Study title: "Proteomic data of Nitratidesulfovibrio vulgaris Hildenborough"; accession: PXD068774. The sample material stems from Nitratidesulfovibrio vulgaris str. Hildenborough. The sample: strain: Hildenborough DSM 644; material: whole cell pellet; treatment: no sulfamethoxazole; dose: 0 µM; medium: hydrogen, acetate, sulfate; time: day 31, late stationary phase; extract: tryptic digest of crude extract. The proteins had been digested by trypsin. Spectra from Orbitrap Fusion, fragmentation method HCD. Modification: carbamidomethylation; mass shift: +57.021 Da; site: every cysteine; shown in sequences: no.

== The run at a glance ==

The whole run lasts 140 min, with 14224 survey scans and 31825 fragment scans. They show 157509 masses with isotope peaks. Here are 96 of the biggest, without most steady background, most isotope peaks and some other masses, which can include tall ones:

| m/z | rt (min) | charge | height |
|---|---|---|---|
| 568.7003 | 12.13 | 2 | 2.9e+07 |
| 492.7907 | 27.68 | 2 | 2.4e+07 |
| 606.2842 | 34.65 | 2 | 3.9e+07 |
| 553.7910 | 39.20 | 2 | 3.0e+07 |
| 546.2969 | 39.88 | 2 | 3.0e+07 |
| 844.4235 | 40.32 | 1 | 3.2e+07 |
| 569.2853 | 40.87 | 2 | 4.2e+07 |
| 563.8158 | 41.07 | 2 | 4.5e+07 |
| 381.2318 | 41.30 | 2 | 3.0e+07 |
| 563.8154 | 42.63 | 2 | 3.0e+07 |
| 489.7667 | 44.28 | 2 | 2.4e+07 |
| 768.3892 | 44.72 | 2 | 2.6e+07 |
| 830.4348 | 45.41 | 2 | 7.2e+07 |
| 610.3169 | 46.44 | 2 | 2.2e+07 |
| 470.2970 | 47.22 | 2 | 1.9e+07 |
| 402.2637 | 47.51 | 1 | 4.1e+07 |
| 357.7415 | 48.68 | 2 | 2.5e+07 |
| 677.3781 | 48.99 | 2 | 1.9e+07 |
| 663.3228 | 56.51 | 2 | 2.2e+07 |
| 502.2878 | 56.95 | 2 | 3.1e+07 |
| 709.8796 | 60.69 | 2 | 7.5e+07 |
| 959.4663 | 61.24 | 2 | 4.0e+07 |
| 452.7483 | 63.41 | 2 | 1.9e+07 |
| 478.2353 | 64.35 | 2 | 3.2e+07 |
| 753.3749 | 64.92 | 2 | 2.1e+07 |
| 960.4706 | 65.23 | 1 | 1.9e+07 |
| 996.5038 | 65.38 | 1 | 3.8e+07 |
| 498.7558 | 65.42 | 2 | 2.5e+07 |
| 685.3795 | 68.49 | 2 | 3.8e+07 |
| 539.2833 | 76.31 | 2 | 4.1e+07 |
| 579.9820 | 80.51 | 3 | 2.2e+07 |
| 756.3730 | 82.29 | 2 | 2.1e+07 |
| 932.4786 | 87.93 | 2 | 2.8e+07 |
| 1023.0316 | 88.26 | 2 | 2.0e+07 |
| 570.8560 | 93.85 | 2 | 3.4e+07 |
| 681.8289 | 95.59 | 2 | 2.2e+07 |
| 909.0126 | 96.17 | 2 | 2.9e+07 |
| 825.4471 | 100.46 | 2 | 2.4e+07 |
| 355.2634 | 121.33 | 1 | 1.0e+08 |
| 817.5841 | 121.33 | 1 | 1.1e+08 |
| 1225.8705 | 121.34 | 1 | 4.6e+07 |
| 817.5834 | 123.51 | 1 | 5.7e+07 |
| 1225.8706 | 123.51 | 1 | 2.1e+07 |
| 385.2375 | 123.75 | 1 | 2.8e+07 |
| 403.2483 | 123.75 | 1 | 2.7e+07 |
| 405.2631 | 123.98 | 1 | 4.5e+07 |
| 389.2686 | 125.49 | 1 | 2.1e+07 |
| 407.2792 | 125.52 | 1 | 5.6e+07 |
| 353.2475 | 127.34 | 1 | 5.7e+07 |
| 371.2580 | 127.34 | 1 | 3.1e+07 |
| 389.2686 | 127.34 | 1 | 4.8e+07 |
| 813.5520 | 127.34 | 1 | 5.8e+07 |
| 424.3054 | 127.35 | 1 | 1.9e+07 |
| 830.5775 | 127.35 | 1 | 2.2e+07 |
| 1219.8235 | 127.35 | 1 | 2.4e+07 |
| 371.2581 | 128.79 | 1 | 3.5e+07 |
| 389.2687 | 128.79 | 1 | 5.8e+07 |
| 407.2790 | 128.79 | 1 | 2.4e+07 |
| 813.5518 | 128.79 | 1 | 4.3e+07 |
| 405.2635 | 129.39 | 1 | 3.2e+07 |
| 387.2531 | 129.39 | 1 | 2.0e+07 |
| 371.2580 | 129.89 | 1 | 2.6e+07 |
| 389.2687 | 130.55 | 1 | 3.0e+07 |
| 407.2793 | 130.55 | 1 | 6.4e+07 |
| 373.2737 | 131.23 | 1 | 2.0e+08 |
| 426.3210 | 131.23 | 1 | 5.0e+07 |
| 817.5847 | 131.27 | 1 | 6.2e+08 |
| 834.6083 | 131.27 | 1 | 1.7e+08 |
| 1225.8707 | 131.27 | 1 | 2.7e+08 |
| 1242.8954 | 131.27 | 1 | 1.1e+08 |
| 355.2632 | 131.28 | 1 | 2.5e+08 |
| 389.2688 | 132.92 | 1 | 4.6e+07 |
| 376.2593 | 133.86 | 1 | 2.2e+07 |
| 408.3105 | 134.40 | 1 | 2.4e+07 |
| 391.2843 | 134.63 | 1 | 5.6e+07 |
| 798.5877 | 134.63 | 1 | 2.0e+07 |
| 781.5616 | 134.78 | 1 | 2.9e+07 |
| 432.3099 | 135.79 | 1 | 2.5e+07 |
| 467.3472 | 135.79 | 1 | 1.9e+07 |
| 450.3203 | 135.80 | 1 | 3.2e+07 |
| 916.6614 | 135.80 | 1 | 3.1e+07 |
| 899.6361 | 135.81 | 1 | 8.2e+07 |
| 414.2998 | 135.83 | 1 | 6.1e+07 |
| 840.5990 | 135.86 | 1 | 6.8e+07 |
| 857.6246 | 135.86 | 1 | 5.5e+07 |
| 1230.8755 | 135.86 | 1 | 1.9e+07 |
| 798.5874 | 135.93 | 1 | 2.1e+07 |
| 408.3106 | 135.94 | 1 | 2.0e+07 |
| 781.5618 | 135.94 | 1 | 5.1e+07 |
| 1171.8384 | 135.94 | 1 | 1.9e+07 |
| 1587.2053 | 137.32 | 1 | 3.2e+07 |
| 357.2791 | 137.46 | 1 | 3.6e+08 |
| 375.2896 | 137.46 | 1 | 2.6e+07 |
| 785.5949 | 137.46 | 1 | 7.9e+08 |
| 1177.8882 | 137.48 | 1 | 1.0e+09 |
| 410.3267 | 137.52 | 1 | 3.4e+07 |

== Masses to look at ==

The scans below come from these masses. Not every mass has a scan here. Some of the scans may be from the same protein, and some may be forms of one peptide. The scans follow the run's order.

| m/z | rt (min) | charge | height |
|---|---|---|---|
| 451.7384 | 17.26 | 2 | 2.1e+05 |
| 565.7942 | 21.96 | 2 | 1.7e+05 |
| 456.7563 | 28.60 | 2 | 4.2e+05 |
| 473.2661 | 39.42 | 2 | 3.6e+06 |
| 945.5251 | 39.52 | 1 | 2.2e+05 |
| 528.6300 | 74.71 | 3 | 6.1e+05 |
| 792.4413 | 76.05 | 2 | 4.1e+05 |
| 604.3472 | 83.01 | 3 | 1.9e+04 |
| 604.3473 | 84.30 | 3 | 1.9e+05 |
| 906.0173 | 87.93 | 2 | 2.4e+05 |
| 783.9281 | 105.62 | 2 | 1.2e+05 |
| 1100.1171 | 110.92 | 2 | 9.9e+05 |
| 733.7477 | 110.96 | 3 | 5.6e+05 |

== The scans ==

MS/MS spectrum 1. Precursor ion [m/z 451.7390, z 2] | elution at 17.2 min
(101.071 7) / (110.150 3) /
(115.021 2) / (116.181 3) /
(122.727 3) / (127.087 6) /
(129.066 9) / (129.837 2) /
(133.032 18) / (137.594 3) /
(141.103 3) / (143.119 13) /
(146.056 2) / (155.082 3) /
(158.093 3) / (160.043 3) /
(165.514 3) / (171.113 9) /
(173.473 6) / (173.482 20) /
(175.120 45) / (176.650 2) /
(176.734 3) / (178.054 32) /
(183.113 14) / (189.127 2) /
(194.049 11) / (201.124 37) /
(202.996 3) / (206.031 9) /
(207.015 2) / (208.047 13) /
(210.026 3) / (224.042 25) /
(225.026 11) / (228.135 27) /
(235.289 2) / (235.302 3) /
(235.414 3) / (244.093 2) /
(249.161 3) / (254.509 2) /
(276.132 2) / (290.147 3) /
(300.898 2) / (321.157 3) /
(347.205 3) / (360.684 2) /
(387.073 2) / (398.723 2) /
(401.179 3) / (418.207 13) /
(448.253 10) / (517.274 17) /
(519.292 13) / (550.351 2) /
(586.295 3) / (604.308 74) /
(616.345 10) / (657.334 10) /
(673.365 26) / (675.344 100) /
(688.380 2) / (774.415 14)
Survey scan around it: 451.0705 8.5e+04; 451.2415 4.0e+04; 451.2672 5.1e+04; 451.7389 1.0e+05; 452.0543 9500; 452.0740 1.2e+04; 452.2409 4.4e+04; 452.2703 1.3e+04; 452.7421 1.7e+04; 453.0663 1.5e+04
Marked peaks:
a2	101.071
b2	129.066
int(AV-28)	143.119
y1-17	158.093
int(AV)	171.113
y1	175.120
b3	228.135
int(QD)	244.093
y2	290.147
y3-17	401.179
y3	418.207
y4	517.274
y5-18	586.295
y5	604.308
y6-18	657.334
y6	675.344
y7	774.415
Plausible peptides:
1. GAVASVQDR (prob. 0.99)
Source protein: Large ribosomal subunit protein uL4 (rplD, Q72CH9)

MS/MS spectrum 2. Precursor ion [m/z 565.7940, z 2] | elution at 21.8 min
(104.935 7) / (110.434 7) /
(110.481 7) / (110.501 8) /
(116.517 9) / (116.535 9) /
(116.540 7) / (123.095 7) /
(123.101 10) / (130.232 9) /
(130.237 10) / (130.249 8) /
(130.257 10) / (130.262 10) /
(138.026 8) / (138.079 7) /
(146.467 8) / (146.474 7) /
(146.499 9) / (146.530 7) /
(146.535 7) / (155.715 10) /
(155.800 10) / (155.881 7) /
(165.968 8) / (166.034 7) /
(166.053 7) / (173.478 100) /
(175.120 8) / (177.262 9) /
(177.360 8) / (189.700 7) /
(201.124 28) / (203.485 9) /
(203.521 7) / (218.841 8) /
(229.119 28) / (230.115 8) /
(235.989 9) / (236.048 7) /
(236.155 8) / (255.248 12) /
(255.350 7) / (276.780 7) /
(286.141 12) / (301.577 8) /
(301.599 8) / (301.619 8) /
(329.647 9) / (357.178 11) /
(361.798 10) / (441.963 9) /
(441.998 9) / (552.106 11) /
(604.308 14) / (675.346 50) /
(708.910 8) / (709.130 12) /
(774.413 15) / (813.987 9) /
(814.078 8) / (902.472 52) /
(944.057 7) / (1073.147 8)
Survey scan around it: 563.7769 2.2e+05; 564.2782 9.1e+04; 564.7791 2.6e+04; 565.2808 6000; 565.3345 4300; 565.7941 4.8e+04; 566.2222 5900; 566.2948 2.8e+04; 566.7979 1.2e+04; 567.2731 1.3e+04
Against scan 1, this peptide measures about 228.11 Da heavier. The peaks in common include that scan's y1, y5, y6 and y7. Moved by the same mass: that scan's b2 to 357.178 (b4 here).
Marked peaks:
y1	175.120
a2	201.124
b2	229.119
b3	286.141
b4	357.178
y5	604.308
y6	675.346
y7	774.413
y9	902.472
Plausible peptides:
1. VEGAVASVQDR (prob. 0.99)
Source protein: Large ribosomal subunit protein uL4 (rplD, Q72CH9)

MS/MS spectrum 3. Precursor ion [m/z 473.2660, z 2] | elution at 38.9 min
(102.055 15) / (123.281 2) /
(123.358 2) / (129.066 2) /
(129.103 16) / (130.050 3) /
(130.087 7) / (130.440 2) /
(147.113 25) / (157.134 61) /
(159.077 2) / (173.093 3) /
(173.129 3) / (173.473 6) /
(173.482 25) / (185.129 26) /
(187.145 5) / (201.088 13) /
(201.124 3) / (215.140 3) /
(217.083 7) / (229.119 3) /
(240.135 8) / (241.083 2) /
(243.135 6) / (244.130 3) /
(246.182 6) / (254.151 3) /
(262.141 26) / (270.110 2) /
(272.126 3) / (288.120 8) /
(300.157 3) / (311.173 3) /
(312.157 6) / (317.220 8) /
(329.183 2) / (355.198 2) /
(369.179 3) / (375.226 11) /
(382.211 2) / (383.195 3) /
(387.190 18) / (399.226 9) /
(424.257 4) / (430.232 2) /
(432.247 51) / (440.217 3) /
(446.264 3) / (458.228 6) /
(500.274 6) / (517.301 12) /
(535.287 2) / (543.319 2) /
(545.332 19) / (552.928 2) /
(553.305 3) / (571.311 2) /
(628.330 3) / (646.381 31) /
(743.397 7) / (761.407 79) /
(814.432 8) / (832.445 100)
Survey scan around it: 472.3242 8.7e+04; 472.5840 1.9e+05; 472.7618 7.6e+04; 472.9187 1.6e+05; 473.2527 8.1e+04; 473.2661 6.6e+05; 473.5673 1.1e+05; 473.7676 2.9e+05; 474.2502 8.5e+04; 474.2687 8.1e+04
Marked peaks:
y1-18	129.103
y1-17	130.087
y1	147.113
a2	157.134
b2	185.129
int(TL-28)	187.145
int(LD-28)	201.124
int(TL)	215.140
int(DT)	217.083
int(LD)	229.119
y2-18	244.130
y2	262.141
int(ADT-18)	270.110
int(ADT)	288.120
b3	300.157
y3	375.226
b4-18	383.195
int(DTLG)	387.190
int(LGLD)	399.226
y4	432.247
a6	543.319
y5	545.332
b6-18	553.305
b6	571.311
y6	646.381
y7-18	743.397
y7	761.407
y8-18	814.432
y8	832.445
Plausible peptides:
1. IADTLGLDK (prob. 0.99)
Source protein: Large ribosomal subunit protein uL4 (rplD, Q72CH9)

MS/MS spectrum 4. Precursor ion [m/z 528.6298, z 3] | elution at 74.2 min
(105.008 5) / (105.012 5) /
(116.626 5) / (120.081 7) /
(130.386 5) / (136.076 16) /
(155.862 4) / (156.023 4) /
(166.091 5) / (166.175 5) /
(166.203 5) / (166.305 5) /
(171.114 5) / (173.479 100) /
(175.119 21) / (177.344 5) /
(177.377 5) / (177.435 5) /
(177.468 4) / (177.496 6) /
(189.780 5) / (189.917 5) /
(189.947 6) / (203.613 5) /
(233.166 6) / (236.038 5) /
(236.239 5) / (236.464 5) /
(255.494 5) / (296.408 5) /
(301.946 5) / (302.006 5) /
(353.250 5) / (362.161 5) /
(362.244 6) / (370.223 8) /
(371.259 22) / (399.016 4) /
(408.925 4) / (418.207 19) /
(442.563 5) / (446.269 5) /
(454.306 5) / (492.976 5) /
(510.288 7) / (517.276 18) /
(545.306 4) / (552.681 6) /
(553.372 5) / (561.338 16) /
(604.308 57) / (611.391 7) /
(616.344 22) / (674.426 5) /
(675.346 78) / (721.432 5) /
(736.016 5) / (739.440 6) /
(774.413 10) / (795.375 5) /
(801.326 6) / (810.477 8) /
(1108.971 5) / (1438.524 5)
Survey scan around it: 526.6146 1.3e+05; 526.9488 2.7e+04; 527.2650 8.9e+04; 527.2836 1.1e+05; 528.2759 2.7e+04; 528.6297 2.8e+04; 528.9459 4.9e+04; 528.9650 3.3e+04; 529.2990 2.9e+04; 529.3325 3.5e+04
Compared with scan 2, the neutral mass is about 453.29 Da heavier. Recurring here: that scan's y1, y5, y6 and y7. Moved by the same mass: scan 2's b3 to 739.440 (b7 here), b4 to 810.477 (b8 here).
Marked peaks:
y1	175.119
y3	418.207
b4	454.306
y4	517.276
b5	553.372
y5	604.308
y6	675.346
b7-18	721.432
b7	739.440
y7	774.413
b8	810.477
Plausible peptides:
1. QLVLVEGAVASVQDR (prob. 0.99)
Source protein: Large ribosomal subunit protein uL4 (rplD, Q72CH9)

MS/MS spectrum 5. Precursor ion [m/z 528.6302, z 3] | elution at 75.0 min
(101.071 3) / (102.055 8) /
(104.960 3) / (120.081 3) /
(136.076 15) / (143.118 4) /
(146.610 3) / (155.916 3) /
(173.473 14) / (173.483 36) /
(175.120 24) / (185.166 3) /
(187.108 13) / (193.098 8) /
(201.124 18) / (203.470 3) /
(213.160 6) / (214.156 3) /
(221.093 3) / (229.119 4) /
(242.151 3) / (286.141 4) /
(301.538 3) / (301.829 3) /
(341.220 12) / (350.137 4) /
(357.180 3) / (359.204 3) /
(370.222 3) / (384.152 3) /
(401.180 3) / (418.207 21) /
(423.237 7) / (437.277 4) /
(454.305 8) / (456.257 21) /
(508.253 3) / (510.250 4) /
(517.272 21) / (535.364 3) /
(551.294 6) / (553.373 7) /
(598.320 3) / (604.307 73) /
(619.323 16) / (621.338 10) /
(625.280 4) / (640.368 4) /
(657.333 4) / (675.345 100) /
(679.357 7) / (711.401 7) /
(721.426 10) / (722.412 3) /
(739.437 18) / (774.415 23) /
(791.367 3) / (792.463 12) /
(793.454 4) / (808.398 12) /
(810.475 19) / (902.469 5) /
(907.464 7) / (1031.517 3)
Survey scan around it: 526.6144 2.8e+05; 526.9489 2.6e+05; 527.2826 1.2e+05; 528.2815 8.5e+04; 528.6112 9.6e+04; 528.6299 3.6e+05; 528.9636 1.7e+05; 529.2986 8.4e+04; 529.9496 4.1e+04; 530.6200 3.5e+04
The same precursor as scan 4. The peaks in common include scan 4's b7, b8, y1, y3, y4, y5, y6 and y7.
Marked peaks:
a1	101.071
imm(E)	102.055
y1	175.120
int(LV-28)	185.166
int(SV)	187.108
int(VE-28)	201.124
int(LV)	213.160
a2	214.156
int(VE)	229.119
b2	242.151
int(VEG)	286.141
b3	341.220
int(VEGA)	357.180
y3-17	401.180
y3	418.207
b4-17	437.277
b4	454.305
y4	517.272
b5-18	535.364
b5	553.373
y5	604.307
y6-18	657.333
y6	675.345
b7-18	721.426
b7-17	722.412
b7	739.437
y7	774.415
b8-18	792.463
b8-17	793.454
b8	810.475
y9	902.469
y10	1031.517
Plausible peptides:
1. QLVLVEGAVASVQDR (prob. 0.99)
Source protein: Large ribosomal subunit protein uL4 (rplD, Q72CH9)

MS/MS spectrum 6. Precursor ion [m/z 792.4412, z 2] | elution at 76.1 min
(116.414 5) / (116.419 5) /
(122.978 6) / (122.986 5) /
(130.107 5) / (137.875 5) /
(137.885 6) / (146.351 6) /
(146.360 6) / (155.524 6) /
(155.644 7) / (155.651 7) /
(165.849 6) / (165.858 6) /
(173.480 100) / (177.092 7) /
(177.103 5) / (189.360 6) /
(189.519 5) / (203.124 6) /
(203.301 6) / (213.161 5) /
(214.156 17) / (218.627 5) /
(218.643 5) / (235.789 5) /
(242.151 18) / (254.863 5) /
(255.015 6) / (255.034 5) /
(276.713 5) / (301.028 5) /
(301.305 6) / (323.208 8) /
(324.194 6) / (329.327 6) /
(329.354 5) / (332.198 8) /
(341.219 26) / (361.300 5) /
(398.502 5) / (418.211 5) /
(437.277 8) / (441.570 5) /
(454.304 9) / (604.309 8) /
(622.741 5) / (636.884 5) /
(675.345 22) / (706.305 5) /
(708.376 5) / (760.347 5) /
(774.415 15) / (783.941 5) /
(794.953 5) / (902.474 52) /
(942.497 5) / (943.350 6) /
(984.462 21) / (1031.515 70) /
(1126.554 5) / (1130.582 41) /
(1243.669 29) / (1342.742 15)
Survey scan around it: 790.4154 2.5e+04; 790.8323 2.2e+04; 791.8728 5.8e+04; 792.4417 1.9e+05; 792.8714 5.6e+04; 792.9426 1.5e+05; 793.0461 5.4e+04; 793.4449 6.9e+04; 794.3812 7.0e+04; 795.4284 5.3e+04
Same neutral mass as scan 4, in a different charge state, but 2 min later. The peaks in common include that scan's b4, y3, y5, y6 and y7.
Marked peaks:
int(LV)	213.161
a2	214.156
b2	242.151
b3-18	323.208
b3-17	324.194
b3	341.219
y3	418.211
b4-17	437.277
b4	454.304
y5	604.309
y6	675.345
y7	774.415
y9	902.474
y10	1031.515
y11	1130.582
y12	1243.669
y13	1342.742
Plausible peptides:
1. QLVLVEGAVASVQDR (prob. 0.99)
Source protein: Large ribosomal subunit protein uL4 (rplD, Q72CH9)

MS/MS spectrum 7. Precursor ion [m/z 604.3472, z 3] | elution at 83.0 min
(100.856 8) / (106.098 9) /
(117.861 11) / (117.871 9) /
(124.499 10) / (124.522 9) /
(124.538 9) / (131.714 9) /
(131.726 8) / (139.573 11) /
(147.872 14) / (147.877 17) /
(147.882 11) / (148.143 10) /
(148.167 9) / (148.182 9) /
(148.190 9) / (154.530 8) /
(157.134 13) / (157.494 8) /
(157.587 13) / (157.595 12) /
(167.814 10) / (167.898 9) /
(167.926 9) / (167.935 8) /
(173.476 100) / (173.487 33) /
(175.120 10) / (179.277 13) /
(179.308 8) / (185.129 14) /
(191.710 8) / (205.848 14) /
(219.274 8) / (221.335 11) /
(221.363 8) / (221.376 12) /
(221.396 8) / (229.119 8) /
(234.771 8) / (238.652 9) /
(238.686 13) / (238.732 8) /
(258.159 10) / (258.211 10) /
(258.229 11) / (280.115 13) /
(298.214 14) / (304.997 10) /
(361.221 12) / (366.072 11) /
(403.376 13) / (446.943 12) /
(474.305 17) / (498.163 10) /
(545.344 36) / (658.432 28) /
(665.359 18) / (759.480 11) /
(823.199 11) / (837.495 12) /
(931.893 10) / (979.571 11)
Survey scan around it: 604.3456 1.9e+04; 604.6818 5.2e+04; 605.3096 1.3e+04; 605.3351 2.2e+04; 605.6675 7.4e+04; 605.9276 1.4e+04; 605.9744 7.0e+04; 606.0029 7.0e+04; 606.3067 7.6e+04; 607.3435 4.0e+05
Marked peaks:
a2	157.134
y1	175.120
b2	185.129
b3	298.214
y3	361.221
y4	474.305
y5	545.344
y6	658.432
y12^2	665.359
y7	759.480
Plausible peptides:
1. ALIIAPEENTTLALSVR (prob. 0.99)
Source protein: Large ribosomal subunit protein uL4 (rplD, Q72CH9)

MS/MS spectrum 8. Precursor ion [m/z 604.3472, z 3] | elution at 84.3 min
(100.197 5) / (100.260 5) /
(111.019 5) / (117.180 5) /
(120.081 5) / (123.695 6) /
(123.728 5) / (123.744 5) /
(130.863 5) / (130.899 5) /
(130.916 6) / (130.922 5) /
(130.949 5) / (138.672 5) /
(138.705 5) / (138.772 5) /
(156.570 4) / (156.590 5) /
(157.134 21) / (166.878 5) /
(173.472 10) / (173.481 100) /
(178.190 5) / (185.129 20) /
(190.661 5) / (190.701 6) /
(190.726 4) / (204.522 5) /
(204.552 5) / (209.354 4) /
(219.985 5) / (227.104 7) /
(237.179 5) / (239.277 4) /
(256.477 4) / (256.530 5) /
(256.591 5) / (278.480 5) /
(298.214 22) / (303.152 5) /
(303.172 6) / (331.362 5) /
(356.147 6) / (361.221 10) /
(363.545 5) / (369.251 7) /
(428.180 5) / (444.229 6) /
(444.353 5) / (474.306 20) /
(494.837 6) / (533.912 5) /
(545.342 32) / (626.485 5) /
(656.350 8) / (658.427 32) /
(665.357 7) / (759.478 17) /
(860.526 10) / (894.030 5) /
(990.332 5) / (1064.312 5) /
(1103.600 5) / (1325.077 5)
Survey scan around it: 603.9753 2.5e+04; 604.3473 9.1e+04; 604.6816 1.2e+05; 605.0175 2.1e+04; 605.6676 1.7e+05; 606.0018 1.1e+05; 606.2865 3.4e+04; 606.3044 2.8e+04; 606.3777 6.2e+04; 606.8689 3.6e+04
The same precursor as scan 7. Shared peaks include scan 7's b2, b3, y3, y4, y5, y6, y7 and y12^2.
Marked peaks:
a2	157.134
b2	185.129
b3	298.214
int(PEE)	356.147
y3	361.221
y4	474.306
y5	545.342
y12-18^2	656.350
y6	658.427
y12^2	665.357
y7	759.478
y8	860.526
Plausible peptides:
1. ALIIAPEENTTLALSVR (prob. 0.99)
Source protein: Large ribosomal subunit protein uL4 (rplD, Q72CH9)

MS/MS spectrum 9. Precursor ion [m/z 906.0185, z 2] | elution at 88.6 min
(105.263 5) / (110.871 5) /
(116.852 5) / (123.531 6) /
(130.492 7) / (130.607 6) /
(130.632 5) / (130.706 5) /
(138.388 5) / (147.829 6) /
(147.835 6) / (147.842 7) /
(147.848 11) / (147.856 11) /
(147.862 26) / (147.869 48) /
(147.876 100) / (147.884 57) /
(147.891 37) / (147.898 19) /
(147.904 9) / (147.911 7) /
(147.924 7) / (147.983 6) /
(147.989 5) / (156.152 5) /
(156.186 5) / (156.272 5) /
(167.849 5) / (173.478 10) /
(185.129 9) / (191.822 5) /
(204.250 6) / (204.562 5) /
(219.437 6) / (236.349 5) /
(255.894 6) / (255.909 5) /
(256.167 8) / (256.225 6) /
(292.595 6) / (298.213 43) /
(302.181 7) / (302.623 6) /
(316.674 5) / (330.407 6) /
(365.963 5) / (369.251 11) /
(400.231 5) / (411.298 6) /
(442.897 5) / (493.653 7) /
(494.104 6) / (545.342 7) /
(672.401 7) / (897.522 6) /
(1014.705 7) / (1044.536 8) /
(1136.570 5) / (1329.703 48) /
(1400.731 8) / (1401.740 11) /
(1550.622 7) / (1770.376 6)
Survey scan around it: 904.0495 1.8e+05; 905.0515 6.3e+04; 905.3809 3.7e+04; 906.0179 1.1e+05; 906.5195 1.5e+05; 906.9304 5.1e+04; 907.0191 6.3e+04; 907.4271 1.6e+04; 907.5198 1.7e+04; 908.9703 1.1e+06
Same neutral mass as scan 7, at another charge, but 6 min later. Shared peaks include that scan's b2, b3 and y5.
Marked peaks:
b2	185.129
b3	298.213
b4	411.298
y5	545.342
y12	1329.703
y13	1400.731
y13 isotope	1401.740
Plausible peptides:
1. ALIIAPEENTTLALSVR (prob. 0.90)
Source protein: Large ribosomal subunit protein uL4 (rplD, Q72CH9)

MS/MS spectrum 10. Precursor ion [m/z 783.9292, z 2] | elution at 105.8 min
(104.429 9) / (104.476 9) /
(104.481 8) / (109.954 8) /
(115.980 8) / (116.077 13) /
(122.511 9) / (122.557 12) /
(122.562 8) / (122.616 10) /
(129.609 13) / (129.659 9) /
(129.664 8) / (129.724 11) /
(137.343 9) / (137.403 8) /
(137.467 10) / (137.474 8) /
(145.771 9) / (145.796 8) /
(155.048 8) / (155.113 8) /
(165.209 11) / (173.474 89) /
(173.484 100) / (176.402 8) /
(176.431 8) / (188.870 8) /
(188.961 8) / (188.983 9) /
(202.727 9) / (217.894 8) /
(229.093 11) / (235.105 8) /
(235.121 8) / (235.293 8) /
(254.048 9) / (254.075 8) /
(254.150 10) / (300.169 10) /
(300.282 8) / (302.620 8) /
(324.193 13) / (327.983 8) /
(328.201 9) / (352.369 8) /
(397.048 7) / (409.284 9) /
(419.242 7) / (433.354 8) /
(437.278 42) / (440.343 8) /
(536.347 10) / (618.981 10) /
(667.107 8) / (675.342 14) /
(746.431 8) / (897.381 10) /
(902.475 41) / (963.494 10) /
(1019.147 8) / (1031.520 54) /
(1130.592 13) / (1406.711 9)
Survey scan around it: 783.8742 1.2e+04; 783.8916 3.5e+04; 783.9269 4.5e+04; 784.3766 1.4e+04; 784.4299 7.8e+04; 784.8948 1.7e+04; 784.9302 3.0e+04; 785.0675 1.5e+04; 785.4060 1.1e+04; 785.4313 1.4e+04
Relative to scan 4, the neutral mass is about 17.02 Da lighter. Recurring here: that scan's y6. Moved by the same mass: that scan's b4 to 437.278, b5 to 536.347.
Marked peaks:
b3	324.193
a4	409.284
b4	437.278
b5	536.347
y6	675.342
y9	902.475
y10	1031.520
y11	1130.592
Plausible peptides:
1. (pyro)-QLVLVEGAVASVQDR (prob. 0.90)
Source protein: Large ribosomal subunit protein uL4 (rplD, Q72CH9)

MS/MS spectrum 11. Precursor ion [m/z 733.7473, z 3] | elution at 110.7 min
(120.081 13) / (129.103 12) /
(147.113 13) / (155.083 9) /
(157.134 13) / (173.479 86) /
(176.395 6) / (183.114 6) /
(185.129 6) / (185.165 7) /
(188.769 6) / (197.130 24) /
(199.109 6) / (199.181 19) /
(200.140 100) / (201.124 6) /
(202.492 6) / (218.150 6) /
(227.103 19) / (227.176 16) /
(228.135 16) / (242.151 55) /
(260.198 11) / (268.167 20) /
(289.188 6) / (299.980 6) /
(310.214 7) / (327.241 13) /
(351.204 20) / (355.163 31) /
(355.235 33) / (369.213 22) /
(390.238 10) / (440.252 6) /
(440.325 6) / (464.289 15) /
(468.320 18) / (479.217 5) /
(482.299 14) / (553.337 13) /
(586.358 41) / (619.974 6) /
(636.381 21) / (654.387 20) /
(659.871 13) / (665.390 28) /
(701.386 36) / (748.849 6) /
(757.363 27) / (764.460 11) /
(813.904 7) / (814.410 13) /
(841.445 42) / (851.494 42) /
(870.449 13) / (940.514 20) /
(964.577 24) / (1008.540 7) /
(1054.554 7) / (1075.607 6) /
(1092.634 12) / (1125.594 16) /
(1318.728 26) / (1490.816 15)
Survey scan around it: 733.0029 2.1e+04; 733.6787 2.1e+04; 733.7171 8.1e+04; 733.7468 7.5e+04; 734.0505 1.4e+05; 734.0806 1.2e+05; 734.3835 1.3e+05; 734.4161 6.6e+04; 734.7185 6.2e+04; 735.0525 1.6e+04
Marked peaks:
y1-18	129.103
y1	147.113
a2	200.140
b2	228.135
y2	260.198
int(IPG)	268.167
int(PEQ)	355.163
int(PGIT)	369.213
int(SVYE)	479.217
int(PGITI)	482.299
int(PGITIA)	553.337
y11^2	659.871
y5	665.390
y12-18^2	701.386
y6	764.460
y7	851.494
y8	964.577
y9-17	1075.607
y9	1092.634
y11	1318.728
y13	1490.816
Plausible peptides:
1. NIPGITIATPEQLSVYEILK (prob. 0.99)
Source protein: Large ribosomal subunit protein uL4 (rplD, Q72CH9)

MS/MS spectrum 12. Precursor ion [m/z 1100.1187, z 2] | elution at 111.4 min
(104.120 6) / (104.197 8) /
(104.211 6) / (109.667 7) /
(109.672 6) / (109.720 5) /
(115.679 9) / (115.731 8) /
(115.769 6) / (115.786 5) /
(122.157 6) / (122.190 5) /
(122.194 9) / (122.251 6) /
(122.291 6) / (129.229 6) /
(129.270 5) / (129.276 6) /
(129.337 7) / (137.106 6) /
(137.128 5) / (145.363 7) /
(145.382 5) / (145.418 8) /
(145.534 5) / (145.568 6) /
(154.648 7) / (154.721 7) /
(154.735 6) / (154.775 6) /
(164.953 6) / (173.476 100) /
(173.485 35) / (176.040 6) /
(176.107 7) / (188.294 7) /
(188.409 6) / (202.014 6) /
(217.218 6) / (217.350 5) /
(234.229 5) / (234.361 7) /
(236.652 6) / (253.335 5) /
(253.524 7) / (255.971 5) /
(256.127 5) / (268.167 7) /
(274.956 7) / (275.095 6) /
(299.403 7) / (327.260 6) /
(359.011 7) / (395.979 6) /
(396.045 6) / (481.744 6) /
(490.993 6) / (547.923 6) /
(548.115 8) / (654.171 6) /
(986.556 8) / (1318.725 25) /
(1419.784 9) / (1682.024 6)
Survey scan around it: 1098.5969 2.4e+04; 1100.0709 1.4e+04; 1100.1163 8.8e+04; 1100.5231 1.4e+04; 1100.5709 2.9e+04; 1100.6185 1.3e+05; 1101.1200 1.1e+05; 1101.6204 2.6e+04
Marked peaks:
y18^2	986.556
y11	1318.725
y12	1419.784
Plausible peptides:
1. NIPGITIATPEQLSVYEILK (prob. 0.60)
2. something else (prob. 0.40)
Source protein: Large ribosomal subunit protein uL4 (rplD, Q72CH9), if the peptide is right

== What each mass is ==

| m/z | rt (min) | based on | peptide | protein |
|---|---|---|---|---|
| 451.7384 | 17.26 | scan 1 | GAVASVQDR | rplD |
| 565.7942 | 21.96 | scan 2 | VEGAVASVQDR | rplD |
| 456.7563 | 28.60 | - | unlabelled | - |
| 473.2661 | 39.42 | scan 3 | IADTLGLDK | rplD |
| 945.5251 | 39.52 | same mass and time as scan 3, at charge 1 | IADTLGLDK | rplD |
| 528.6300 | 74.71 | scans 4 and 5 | QLVLVEGAVASVQDR | rplD |
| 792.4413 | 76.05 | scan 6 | QLVLVEGAVASVQDR | rplD |
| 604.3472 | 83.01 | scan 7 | ALIIAPEENTTLALSVR | rplD |
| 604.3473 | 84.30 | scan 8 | ALIIAPEENTTLALSVR | rplD |
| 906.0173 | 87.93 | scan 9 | ALIIAPEENTTLALSVR | rplD |
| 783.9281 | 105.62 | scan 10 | (pyro)-QLVLVEGAVASVQDR | rplD |
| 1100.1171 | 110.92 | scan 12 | NIPGITIATPEQLSVYEILK (uncertain) | rplD, if the peptide is right |
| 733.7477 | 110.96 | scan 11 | NIPGITIATPEQLSVYEILK | rplD |

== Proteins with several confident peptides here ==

- Scans 1, 2, 3, 4, 5, 6, 7, 8, 9, 10 and 11: 6 peptides of Large ribosomal subunit protein uL4 (rplD, Q72CH9). These scans cover residues 142-187 and 190-204 of its 206 residues. Scan 12 may belong here too.